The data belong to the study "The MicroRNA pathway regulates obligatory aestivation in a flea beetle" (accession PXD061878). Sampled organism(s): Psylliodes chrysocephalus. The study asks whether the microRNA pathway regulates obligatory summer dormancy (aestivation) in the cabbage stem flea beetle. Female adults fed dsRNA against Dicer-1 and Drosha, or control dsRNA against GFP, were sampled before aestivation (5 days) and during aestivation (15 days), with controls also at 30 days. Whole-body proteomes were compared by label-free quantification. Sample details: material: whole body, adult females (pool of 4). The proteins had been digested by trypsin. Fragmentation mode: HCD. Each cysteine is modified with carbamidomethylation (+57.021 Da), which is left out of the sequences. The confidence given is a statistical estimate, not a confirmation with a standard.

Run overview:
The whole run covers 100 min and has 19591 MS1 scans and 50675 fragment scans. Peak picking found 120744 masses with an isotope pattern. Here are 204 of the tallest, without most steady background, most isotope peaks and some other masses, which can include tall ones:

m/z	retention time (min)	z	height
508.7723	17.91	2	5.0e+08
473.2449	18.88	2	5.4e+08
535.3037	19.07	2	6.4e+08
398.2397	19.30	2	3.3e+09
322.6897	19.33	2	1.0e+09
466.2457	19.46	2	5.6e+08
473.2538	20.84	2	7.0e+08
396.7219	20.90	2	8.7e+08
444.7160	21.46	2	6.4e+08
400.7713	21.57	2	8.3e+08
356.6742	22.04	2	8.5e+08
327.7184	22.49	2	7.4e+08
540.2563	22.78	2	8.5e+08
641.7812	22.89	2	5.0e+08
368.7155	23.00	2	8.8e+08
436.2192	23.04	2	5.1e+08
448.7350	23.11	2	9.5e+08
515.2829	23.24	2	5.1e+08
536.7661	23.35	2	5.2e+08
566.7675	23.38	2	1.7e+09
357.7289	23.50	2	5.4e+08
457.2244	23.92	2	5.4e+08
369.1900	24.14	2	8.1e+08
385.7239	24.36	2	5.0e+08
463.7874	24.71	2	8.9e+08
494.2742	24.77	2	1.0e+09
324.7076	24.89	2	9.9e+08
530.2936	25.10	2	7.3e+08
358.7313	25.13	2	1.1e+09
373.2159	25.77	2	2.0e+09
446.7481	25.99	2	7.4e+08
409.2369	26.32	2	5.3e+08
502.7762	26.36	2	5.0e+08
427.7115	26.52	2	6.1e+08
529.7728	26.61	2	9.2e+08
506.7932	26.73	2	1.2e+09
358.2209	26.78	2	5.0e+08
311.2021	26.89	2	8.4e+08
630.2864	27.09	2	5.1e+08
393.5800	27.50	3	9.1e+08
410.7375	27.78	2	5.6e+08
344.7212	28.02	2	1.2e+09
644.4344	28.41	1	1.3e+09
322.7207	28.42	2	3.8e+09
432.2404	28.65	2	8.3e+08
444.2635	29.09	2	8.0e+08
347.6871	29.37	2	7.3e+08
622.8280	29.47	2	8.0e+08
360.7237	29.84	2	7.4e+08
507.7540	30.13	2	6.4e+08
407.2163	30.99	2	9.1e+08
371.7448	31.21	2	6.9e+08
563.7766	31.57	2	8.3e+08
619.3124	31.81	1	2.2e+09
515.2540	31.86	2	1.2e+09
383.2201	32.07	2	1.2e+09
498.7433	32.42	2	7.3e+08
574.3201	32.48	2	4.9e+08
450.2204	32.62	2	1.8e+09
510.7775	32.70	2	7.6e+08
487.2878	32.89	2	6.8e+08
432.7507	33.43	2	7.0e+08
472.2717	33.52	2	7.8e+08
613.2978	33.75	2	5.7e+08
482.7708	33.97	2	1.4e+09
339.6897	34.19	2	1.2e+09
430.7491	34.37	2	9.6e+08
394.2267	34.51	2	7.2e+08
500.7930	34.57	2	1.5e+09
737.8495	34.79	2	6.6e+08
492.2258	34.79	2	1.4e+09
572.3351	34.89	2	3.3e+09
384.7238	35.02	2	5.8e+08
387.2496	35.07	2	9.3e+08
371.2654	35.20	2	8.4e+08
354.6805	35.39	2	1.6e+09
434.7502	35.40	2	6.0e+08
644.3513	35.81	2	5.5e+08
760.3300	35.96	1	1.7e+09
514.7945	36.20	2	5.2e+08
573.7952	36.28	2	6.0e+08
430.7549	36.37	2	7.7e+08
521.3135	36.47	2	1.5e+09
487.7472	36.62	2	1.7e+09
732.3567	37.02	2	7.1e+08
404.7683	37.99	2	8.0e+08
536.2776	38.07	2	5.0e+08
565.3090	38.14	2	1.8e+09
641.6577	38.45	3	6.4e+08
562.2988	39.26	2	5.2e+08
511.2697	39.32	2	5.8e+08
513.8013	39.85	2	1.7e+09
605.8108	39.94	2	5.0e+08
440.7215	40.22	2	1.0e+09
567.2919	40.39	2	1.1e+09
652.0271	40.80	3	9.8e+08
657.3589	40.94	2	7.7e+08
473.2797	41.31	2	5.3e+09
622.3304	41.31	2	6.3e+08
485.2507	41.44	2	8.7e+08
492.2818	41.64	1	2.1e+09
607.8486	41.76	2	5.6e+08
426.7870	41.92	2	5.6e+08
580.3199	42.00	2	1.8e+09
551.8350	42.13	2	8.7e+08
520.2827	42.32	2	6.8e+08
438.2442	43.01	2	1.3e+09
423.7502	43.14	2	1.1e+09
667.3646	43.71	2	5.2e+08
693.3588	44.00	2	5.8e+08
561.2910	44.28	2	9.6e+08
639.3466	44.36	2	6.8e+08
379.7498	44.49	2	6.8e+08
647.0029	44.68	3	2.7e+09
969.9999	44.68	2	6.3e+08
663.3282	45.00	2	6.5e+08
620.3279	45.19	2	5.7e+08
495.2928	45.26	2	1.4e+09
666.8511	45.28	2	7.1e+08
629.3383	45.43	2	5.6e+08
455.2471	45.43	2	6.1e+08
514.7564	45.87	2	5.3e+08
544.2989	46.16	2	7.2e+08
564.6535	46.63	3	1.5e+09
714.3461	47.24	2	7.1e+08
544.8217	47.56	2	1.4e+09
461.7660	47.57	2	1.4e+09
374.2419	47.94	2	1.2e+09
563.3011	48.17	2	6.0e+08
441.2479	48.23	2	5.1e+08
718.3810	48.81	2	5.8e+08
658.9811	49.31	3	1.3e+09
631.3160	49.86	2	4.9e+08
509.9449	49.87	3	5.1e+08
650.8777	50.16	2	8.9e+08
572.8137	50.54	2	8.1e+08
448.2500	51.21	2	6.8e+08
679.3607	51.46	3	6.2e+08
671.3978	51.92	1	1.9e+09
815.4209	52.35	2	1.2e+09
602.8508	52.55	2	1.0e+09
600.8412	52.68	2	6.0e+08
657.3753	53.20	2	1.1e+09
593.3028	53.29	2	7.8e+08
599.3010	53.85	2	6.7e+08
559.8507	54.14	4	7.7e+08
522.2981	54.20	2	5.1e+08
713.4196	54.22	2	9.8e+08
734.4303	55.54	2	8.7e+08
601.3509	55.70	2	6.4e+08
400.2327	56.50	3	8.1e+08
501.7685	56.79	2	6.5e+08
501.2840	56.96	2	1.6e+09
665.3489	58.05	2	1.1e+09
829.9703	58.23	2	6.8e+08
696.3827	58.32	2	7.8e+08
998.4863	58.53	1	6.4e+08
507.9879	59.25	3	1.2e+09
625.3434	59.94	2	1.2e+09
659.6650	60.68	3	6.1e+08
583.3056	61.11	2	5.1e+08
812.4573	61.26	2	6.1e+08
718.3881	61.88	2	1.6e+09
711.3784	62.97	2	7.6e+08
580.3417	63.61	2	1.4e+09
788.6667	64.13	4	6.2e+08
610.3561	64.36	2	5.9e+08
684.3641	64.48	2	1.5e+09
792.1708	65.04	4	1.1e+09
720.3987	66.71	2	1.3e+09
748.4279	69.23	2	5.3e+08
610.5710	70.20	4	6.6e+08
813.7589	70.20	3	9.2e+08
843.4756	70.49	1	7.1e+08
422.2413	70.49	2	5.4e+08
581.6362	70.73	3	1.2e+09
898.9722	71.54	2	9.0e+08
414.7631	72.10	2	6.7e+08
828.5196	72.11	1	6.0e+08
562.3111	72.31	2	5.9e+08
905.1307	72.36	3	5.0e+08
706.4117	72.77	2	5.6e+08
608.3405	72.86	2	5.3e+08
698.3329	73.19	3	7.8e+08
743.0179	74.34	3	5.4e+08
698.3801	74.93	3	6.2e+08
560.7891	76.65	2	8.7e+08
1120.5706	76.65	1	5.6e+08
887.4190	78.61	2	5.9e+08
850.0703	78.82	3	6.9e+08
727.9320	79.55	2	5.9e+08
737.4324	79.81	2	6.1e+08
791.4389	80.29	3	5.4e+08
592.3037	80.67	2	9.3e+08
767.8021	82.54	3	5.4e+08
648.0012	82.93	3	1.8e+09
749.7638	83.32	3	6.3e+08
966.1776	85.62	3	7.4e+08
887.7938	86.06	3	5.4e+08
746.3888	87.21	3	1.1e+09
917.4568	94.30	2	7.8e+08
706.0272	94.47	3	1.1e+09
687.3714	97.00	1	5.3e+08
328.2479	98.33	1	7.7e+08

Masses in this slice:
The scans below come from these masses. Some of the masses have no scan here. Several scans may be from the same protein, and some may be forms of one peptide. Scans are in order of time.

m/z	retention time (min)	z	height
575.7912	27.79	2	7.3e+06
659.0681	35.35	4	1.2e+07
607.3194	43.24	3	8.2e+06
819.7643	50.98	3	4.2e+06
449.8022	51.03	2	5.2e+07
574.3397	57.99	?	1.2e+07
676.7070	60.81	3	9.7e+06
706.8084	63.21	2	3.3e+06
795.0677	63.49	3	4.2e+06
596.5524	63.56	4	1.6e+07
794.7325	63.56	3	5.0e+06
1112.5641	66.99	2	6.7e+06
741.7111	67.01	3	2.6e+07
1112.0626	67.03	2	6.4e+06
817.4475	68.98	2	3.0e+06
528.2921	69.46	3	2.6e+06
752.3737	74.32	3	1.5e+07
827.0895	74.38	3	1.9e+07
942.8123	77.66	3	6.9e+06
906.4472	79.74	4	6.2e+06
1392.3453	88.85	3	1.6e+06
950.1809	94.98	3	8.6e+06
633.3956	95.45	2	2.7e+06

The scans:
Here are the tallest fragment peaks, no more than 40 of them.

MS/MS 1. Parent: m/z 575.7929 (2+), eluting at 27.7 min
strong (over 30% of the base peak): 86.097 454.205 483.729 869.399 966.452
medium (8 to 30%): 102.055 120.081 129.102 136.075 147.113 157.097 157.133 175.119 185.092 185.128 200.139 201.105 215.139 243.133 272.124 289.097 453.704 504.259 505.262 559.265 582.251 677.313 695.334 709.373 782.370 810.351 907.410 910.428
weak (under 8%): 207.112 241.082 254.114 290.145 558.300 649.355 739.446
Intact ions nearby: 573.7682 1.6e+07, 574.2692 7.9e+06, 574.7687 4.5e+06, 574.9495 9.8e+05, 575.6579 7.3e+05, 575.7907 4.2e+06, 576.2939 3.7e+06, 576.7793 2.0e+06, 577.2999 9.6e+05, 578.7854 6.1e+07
What it could be:
1. LAPSSLYEDR	0.99
Protein: NADP-dependent oxidoreductase domain-containing protein (PSYICH_LOCUS6435, A0A9P0CMC3)
Fragment ions: 86.097 [immonium L/I], 102.055 [immonium E], 136.075 [immonium Y], 157.097 [internal PS-CO], 157.133 [a2], 175.119 [y1], 185.092 [internal PS], 185.128 [b2], 254.114 [internal PSS-H2O], 272.124 [internal PSS], 290.145 [y2], 483.729 [y8++], 582.251 [y4], 677.313 [internal PSSLYE], 695.334 [y5], 782.370 [y6], 869.399 [y7], 966.452 [y8]

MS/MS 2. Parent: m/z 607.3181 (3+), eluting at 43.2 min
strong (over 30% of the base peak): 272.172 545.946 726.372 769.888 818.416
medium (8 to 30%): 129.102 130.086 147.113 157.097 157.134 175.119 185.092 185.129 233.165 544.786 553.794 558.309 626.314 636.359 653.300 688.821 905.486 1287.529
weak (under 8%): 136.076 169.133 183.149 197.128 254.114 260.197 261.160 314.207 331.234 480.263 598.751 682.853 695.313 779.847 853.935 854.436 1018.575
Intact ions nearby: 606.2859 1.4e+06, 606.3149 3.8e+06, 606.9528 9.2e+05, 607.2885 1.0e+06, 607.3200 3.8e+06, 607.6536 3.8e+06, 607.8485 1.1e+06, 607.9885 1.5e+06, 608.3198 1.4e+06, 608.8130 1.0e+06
What it could be:
1. LAPSSLYEDRVEEALK	0.99
Protein: NADP-dependent oxidoreductase domain-containing protein (PSYICH_LOCUS6435, A0A9P0CMC3)
Fragment ions: 129.102 [y1-H2O], 130.086 [y1-NH3], 136.076 [immonium Y], 147.113 [y1], 157.134 [a2], 185.129 [b2], 260.197 [y2], 314.207 [y3-NH3], 331.234 [y3], 480.263 [y8++], 544.786 [y9++], 545.946 [y14+++], 626.314 [y10++], 682.853 [y11++], 726.372 [y12++], 769.888 [y13++], 818.416 [y14++], 853.935 [y15++], 854.436 [y15++ isotope]

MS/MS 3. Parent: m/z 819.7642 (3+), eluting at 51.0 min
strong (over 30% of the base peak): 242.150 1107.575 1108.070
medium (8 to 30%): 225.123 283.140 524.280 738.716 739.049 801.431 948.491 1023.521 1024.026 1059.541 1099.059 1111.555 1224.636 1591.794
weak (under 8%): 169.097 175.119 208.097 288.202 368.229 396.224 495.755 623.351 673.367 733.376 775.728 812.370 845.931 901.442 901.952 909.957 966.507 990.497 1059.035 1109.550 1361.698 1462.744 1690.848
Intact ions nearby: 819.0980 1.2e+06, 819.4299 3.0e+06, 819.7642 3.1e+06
What it could be:
1. IQPANLQVETHLYFQQQELR with an M+2 precursor	0.99
Protein: a variant or close relative of NADP-dependent oxidoreductase domain-containing protein (PSYICH_LOCUS6435, A0A9P0CMC3)
Fragment ions: 169.097 [internal PA], 175.119 [y1], 225.123 [b2-NH3], 242.150 [b2], 283.140 [internal PAN], 288.202 [y2], 396.224 [internal PANL], 524.280 [b5], 623.351 [internal PANLQV], 673.367 [y5], 738.716 [y18+++], 739.049 [y18+++ isotope], 801.431 [y6], 845.931 [y13++], 901.442 [y14-NH3++], 901.952 [y14-NH3++ isotope], 909.957 [y14++], 948.491 [y7], 966.507 [y15++], 1023.521 [y16++], 1024.026 [y16++ isotope], 1059.035 [y17++], 1059.541 [y17++ isotope], 1099.059 [y18-NH3++], 1107.575 [y18++], 1108.070 [y18++ isotope], 1111.555 [y8], 1224.636 [y9], 1361.698 [y10], 1462.744 [y11], 1591.794 [y12], 1690.848 [y13]

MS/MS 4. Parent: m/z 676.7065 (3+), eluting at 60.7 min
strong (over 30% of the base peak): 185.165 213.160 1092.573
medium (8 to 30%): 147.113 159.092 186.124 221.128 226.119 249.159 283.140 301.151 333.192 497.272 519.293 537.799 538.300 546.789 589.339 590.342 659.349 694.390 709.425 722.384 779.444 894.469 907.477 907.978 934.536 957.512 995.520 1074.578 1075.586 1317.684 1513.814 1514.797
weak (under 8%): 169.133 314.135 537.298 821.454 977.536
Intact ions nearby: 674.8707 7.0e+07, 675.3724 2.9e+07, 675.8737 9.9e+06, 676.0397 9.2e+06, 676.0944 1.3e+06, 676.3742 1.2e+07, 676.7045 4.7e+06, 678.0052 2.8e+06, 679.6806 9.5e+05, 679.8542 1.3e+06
What it could be:
1. IVDGKPVPQPTDFISVWK with an M+2 precursor	0.99
Protein: NADP-dependent oxidoreductase domain-containing protein (PSYICH_LOCUS6435, A0A9P0CMC3)
Fragment ions: 147.113 [y1], 159.092 [immonium W], 185.165 [a2], 186.124 [internal GK], 213.160 [b2], 226.119 [internal PQ], 301.151 [internal DGK], 314.135 [internal PTD], 333.192 [y2], 519.293 [y4], 546.789 [y9++], 659.349 [y11++], 709.425 [b7], 779.444 [y6], 821.454 [y14++], 894.469 [y7], 907.477 [y16++], 907.978 [y16++ isotope], 934.536 [b9], 995.520 [y8], 1092.573 [y9], 1317.684 [y11], 1513.814 [y13]

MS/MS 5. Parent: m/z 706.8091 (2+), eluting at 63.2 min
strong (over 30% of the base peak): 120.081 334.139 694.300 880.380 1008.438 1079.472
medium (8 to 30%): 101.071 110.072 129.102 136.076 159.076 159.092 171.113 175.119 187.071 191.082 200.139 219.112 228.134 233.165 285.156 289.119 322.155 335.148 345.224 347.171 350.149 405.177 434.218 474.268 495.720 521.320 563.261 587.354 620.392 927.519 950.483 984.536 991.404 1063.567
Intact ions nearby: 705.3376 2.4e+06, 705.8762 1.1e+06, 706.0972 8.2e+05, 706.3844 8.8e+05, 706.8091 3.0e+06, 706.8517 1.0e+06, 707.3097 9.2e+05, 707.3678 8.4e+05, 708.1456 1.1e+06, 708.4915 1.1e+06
What it could be:
1. DAFAQWMEVCR	0.99
Protein: Importin N-terminal domain-containing protein (PSYICH_LOCUS637, A0A9P0G7Q8)
Fragment ions: 101.071 [immonium Q], 120.081 [immonium F], 159.076 [a2], 159.092 [immonium W], 175.119 [y1], 187.071 [b2], 219.112 [internal AF], 334.139 [b3], 335.148 [y2], 347.171 [internal FAQ], 405.177 [b4], 434.218 [y3], 495.720 [y7-H2O++], 563.261 [y4], 694.300 [y5], 880.380 [y6], 991.404 [y7-NH3], 1008.438 [y7], 1079.472 [y8]

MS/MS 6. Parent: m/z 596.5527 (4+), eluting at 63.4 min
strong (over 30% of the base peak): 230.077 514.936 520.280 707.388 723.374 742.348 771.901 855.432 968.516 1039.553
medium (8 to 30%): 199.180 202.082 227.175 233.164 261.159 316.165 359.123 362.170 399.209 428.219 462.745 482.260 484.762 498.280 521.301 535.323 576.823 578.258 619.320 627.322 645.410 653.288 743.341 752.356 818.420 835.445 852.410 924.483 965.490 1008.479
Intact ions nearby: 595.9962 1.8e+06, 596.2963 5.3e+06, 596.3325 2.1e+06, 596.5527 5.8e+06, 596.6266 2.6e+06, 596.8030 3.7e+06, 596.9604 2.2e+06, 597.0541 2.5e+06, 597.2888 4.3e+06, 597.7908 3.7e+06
What it could be:
1. VFDMSFIPGLVDHPEYPYKK with an M+1 precursor	0.90
Protein: NADP-dependent oxidoreductase domain-containing protein (PSYICH_LOCUS6435, A0A9P0CMC3)
Fragment ions: 362.170 [b3], 462.745 [y7++], 482.260 [internal PGLVD], 514.936 [y13+++], 535.323 [y4], 619.320 [internal PGLVDH], 723.374 [y12++], 771.901 [y13++], 924.483 [y7]

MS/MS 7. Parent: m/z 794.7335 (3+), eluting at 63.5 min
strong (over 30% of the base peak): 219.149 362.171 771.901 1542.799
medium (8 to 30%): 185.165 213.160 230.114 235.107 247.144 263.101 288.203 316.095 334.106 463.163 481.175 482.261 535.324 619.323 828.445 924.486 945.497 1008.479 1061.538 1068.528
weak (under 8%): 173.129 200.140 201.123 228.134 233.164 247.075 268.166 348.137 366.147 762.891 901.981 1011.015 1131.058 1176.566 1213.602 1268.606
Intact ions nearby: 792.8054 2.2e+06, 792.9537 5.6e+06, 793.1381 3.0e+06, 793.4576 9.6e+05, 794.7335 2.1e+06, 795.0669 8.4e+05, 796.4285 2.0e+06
What it could be:
1. VFDMSFIPGLVDHPEYPYKK	0.99
Protein: NADP-dependent oxidoreductase domain-containing protein (PSYICH_LOCUS6435, A0A9P0CMC3)
Fragment ions: 185.165 [internal LV-CO], 213.160 [internal LV], 219.149 [a2], 235.107 [internal SF], 247.075 [internal DM], 247.144 [b2], 263.101 [internal FD], 268.166 [y4++], 316.095 [internal DMS-H2O], 334.106 [internal DMS], 348.137 [internal MSF-H2O], 362.171 [b3], 366.147 [internal MSF], 481.175 [internal FDMS], 482.261 [internal PGLVD], 535.324 [y4], 619.323 [internal PGLVDH], 762.891 [y13-H2O++], 771.901 [y13++], 828.445 [y14++], 901.981 [y15++], 924.486 [y7], 945.497 [y16++], 1011.015 [y17++], 1061.538 [y8], 1068.528 [y18++], 1176.566 [y9], 1542.799 [y13]

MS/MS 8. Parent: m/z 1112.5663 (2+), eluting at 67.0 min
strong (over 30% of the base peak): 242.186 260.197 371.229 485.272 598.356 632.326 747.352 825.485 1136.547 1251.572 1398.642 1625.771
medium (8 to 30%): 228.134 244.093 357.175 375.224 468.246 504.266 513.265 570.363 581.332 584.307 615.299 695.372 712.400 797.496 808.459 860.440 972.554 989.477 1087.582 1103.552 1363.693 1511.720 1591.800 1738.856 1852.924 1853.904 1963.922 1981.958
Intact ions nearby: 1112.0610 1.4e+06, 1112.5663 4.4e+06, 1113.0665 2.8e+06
What it could be:
1. LKENINIFDFELDQEDIK with an M+1 precursor	0.99
Protein: NADP-dependent oxidoreductase domain-containing protein (PSYICH_LOCUS6435, A0A9P0CMC3)
Fragment ions: 228.134 [internal NI], 242.186 [b2], 244.093 [internal EN], 260.197 [y2], 357.175 [internal ENI], 371.229 [b3], 375.224 [y3], 468.246 [b4-NH3], 485.272 [b4], 504.266 [y4], 570.363 [a5], 581.332 [b5-NH3], 598.356 [b5], 615.299 [y5-NH3], 632.326 [y5], 695.372 [b6-NH3], 712.400 [b6], 747.352 [y6], 808.459 [b7-NH3], 825.485 [b7], 860.440 [y7], 972.554 [b8], 989.477 [y8], 1087.582 [b9], 1103.552 [precursor-NH3++], 1136.547 [y9], 1251.572 [y10], 1363.693 [b11], 1398.642 [y11], 1511.720 [y12], 1591.800 [b13], 1625.771 [y13], 1738.856 [y14], 1963.922 [b16], 1981.958 [y16]

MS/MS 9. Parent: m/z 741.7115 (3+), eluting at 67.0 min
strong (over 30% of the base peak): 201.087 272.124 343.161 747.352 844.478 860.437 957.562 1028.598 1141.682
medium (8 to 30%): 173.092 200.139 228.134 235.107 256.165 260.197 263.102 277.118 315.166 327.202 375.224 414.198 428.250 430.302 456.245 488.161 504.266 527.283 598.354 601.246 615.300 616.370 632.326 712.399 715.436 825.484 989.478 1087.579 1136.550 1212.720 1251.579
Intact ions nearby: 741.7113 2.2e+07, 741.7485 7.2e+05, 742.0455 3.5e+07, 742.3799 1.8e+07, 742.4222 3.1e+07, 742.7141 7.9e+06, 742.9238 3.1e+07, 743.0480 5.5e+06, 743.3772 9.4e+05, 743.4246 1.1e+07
What it could be:
1. LKENINIFDFELDQEDIK	0.99
Protein: NADP-dependent oxidoreductase domain-containing protein (PSYICH_LOCUS6435, A0A9P0CMC3)
Fragment ions: 260.197 [y2], 375.224 [y3], 488.161 [internal DQED], 504.266 [y4], 598.354 [b5], 615.300 [y5-NH3], 632.326 [y5], 712.399 [b6], 747.352 [y6], 825.484 [b7], 860.437 [y7], 989.478 [y8], 1087.579 [b9], 1136.550 [y9], 1251.579 [y10]
Probable co-eluting peptide: AEAAIAIEVGEALVK (2+), giving 201.087 [b2], 272.124 [b3], 343.161 [b4], 430.302 [y4], 456.245 [b5], 527.283 [b6], 616.370 [y6], 715.436 [y7], 844.478 [y8], 957.562 [y9], 1028.598 [y10], 1141.682 [y11], 1212.720 [y12]

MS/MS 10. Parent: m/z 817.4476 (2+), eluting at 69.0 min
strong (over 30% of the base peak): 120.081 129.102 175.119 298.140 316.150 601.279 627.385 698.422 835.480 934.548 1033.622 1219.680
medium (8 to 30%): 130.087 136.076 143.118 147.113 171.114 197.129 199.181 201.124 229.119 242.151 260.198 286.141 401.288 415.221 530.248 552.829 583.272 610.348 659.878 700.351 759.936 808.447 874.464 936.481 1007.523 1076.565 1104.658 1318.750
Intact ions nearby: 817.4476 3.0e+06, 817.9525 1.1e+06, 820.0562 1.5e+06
What it could be:
1. DSIVDAVVHAPELIR	0.99
Protein: Importin N-terminal domain-containing protein (PSYICH_LOCUS637, A0A9P0G7Q8)
Fragment ions: 143.118 [internal AV-CO], 171.114 [internal AV], 175.119 [y1], 201.124 [internal SI], 286.141 [internal VDA], 298.140 [b3-H2O], 316.150 [b3], 401.288 [y3], 415.221 [b4], 530.248 [b5], 552.829 [y10++], 583.272 [b6-H2O], 601.279 [b6], 610.348 [y11++], 627.385 [y5], 659.878 [y12++], 698.422 [y6], 700.351 [b7], 759.936 [y14++], 808.447 [precursor-H2O++], 835.480 [y7], 934.548 [y8], 936.481 [b9], 1007.523 [b10], 1033.622 [y9], 1104.658 [y10], 1219.680 [y11], 1318.750 [y12]

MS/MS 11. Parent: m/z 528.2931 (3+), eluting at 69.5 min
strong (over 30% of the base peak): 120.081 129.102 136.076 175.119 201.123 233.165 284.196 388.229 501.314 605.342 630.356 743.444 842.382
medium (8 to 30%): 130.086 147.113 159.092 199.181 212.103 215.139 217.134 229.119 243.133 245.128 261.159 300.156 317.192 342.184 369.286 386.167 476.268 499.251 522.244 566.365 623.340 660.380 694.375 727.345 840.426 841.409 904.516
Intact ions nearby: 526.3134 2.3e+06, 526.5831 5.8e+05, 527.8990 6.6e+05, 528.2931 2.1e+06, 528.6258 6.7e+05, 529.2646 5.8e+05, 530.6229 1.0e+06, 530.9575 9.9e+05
What it could be:
1. IDQAAPMLIELAAAR	0.99
Protein: Importin N-terminal domain-containing protein (PSYICH_LOCUS637, A0A9P0G7Q8)
Fragment ions: 175.119 [y1], 201.123 [a2], 229.119 [b2], 317.192 [y3], 342.184 [internal PML], 386.167 [internal DQAA], 388.229 [y4], 499.251 [b5], 501.314 [y5], 605.342 [y12-NH3++], 630.356 [y6], 727.345 [b7], 743.444 [y7], 840.426 [b8]

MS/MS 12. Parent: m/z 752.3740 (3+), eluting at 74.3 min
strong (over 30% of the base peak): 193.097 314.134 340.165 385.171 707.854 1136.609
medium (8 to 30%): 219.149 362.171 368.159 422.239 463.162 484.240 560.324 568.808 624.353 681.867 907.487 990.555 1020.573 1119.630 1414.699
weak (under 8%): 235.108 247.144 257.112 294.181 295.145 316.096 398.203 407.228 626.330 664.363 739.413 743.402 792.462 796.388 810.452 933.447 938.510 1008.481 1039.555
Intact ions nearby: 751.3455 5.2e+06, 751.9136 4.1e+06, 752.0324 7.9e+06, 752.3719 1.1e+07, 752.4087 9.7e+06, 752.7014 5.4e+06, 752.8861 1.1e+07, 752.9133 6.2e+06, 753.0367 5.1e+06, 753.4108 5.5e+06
What it could be:
1. VFDMSFIPGLVDHPEYPYK with an M+1 precursor	0.85
Protein: NADP-dependent oxidoreductase domain-containing protein (PSYICH_LOCUS6435, A0A9P0CMC3)
Fragment ions: 219.149 [a2], 247.144 [b2], 362.171 [b3], 407.228 [y3], 707.854 [y12++], 796.388 [y6], 933.447 [y7], 1414.699 [y12]

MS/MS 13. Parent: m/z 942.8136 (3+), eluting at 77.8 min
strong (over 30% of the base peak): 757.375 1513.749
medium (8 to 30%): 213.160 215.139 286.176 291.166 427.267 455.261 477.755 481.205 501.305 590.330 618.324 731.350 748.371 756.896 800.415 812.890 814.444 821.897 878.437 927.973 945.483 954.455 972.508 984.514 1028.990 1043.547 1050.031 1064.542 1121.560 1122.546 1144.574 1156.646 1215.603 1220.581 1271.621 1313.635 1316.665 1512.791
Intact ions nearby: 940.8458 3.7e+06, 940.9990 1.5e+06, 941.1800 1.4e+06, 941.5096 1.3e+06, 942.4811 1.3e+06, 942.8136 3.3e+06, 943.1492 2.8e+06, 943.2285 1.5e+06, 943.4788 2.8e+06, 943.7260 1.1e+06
What it could be:
1. VKFDVFEDFVSPVTAAQTLLHSSCK with an M+1 precursor	0.90
Protein: Importin N-terminal domain-containing protein (PSYICH_LOCUS637, A0A9P0G7Q8)
Fragment ions: 481.205 [y4], 731.350 [y6], 748.371 [y14-NH3++], 756.896 [y14++], 800.415 [y15++], 945.483 [y8], 1144.574 [y10], 1215.603 [y11], 1313.635 [b11], 1316.665 [y12], 1512.791 [y14]

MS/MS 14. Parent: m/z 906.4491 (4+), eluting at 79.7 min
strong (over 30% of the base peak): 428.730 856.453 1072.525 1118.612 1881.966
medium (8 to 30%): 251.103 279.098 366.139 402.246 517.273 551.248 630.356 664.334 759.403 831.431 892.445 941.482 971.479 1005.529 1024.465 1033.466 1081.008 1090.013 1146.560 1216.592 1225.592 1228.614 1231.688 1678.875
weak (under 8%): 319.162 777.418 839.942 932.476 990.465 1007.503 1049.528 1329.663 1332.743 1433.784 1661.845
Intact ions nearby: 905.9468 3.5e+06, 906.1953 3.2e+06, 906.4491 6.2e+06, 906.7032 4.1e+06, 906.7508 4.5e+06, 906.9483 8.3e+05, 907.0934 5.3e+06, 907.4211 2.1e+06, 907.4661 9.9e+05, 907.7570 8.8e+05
What it could be: not identified

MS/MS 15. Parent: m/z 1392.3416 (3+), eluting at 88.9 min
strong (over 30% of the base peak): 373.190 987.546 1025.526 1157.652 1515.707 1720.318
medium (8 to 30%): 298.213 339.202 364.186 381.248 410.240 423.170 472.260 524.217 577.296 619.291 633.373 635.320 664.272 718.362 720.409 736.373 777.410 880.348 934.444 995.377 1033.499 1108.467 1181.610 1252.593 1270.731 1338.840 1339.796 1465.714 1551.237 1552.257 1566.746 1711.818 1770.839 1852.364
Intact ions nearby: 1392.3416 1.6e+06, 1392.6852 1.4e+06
What it could be:
1. LVCVYTPQLAPIAVEICQHLATTFNQVLDTDEGSDEK	0.90
Protein: Importin N-terminal domain-containing protein (PSYICH_LOCUS637, A0A9P0G7Q8)
Fragment ions: 339.202 [internal PQL], 364.186 [internal VYT], 373.190 [b3], 381.248 [internal PIAV], 410.240 [internal PQLA], 423.170 [internal CVY], 472.260 [b4], 524.217 [internal CVYT], 635.320 [b5], 664.272 [y6], 718.362 [b6-H2O], 736.373 [b6], 880.348 [y8], 995.377 [y9], 1108.467 [y10], 1515.707 [y27++], 1551.237 [y28++], 1711.818 [y31-NH3++], 1720.318 [y31++], 1770.839 [y32++], 1852.364 [y33++]

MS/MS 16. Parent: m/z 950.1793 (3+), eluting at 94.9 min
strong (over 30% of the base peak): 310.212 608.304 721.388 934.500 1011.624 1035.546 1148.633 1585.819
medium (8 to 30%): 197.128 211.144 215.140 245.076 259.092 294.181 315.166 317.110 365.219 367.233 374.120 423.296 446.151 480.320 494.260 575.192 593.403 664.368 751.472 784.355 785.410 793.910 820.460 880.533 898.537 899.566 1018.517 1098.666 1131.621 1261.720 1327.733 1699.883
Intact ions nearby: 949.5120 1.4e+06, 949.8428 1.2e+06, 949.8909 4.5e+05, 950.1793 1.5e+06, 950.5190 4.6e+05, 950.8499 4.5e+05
What it could be:
1. IPVLGLGTFLSNDEEILTNVLNEAFK with an M+2 precursor	0.95
Protein: NADP-dependent oxidoreductase domain-containing protein (PSYICH_LOCUS6435, A0A9P0CMC3)
Fragment ions: 197.128 [internal PV], 211.144 [b2], 215.140 [internal LT], 245.076 [internal DE], 259.092 [internal EE], 294.181 [y2], 310.212 [b3], 315.166 [internal LSN], 317.110 [internal SND], 365.219 [y3], 367.233 [internal PVLG], 374.120 [internal DEE], 423.296 [b4], 446.151 [internal SNDE], 480.320 [b5], 494.260 [y4], 593.403 [b6], 608.304 [y5], 721.388 [y6], 751.472 [b8], 820.460 [y7], 880.533 [b9-H2O], 898.537 [b9], 934.500 [y8], 1011.624 [b10], 1018.517 [y9-NH3], 1035.546 [y9], 1098.666 [b11], 1148.633 [y10], 1261.720 [y11], 1327.733 [b13], 1585.819 [b15]

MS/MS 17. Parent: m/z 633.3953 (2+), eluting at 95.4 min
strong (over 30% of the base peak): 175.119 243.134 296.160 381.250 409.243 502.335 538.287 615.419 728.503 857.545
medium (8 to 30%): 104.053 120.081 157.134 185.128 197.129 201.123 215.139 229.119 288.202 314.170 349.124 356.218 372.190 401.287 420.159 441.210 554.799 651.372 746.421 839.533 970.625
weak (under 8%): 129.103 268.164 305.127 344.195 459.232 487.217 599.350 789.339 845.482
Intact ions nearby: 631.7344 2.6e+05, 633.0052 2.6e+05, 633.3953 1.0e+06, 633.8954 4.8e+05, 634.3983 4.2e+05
What it could be:
1. (-17.03)-QIALELLTIIR	0.99
Protein: Importin N-terminal domain-containing protein (PSYICH_LOCUS637, A0A9P0G7Q8)
Fragment ions: 157.134 [internal IA-CO], 175.119 [y1], 185.128 [internal IA], 197.129 [a2], 215.139 [internal LT], 243.134 [internal LE], 268.164 [a3], 288.202 [y2], 296.160 [b3], 314.170 [internal ALE], 356.218 [internal LEL], 381.250 [a4], 401.287 [y3], 409.243 [b4], 502.335 [y4], 538.287 [b5], 615.419 [y5], 651.372 [b6], 728.503 [y6], 839.533 [y7-H2O], 857.545 [y7], 970.625 [y8]

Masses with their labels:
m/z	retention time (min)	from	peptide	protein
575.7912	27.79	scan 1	LAPSSLYEDR	NADP-dependent oxidoreductase domain-containing protein (A0A9P0CMC3)
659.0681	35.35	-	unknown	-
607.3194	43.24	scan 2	LAPSSLYEDRVEEALK	NADP-dependent oxidoreductase domain-containing protein (A0A9P0CMC3)
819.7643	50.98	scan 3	IQPANLQVETHLYFQQQELR with an M+2 precursor	a variant or close relative of NADP-dependent oxidoreductase domain-containing protein (A0A9P0CMC3)
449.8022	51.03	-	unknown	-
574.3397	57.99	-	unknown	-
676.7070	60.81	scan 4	IVDGKPVPQPTDFISVWK with an M+2 precursor	NADP-dependent oxidoreductase domain-containing protein (A0A9P0CMC3)
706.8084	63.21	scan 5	DAFAQWMEVCR	Importin N-terminal domain-containing protein (A0A9P0G7Q8)
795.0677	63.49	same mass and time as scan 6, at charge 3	VFDMSFIPGLVDHPEYPYKK with an M+1 precursor	NADP-dependent oxidoreductase domain-containing protein (A0A9P0CMC3)
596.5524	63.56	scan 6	VFDMSFIPGLVDHPEYPYKK with an M+1 precursor	NADP-dependent oxidoreductase domain-containing protein (A0A9P0CMC3)
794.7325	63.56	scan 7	VFDMSFIPGLVDHPEYPYKK	NADP-dependent oxidoreductase domain-containing protein (A0A9P0CMC3)
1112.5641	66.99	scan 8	LKENINIFDFELDQEDIK with an M+1 precursor	NADP-dependent oxidoreductase domain-containing protein (A0A9P0CMC3)
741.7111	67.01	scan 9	LKENINIFDFELDQEDIK	NADP-dependent oxidoreductase domain-containing protein (A0A9P0CMC3)
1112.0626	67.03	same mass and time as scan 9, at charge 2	LKENINIFDFELDQEDIK	NADP-dependent oxidoreductase domain-containing protein (A0A9P0CMC3)
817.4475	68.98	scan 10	DSIVDAVVHAPELIR	Importin N-terminal domain-containing protein (A0A9P0G7Q8)
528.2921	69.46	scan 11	IDQAAPMLIELAAAR	Importin N-terminal domain-containing protein (A0A9P0G7Q8)
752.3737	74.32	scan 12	VFDMSFIPGLVDHPEYPYK with an M+1 precursor	NADP-dependent oxidoreductase domain-containing protein (A0A9P0CMC3)
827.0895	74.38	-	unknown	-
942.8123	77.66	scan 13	VKFDVFEDFVSPVTAAQTLLHSSCK with an M+1 precursor	Importin N-terminal domain-containing protein (A0A9P0G7Q8)
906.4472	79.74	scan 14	unknown	-
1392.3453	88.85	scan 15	LVCVYTPQLAPIAVEICQHLATTFNQVLDTDEGSDEK	Importin N-terminal domain-containing protein (A0A9P0G7Q8)
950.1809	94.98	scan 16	IPVLGLGTFLSNDEEILTNVLNEAFK with an M+2 precursor	NADP-dependent oxidoreductase domain-containing protein (A0A9P0CMC3)
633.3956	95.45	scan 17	(-17.03)-QIALELLTIIR	Importin N-terminal domain-containing protein (A0A9P0G7Q8)

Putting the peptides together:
- Scans 1, 2, 3, 4, 6, 7, 8, 9, 12 and 16: 8 peptides of NADP-dependent oxidoreductase domain-containing protein (PSYICH_LOCUS6435, A0A9P0CMC3) or of its close relatives.
- Scans 5, 10, 11, 13, 15 and 17: 6 peptides of Importin N-terminal domain-containing protein (PSYICH_LOCUS637, A0A9P0G7Q8). These scans cover residues 93-107, 223-233, 378-402, 541-551, 565-601 and 750-764 of its 1043 residues.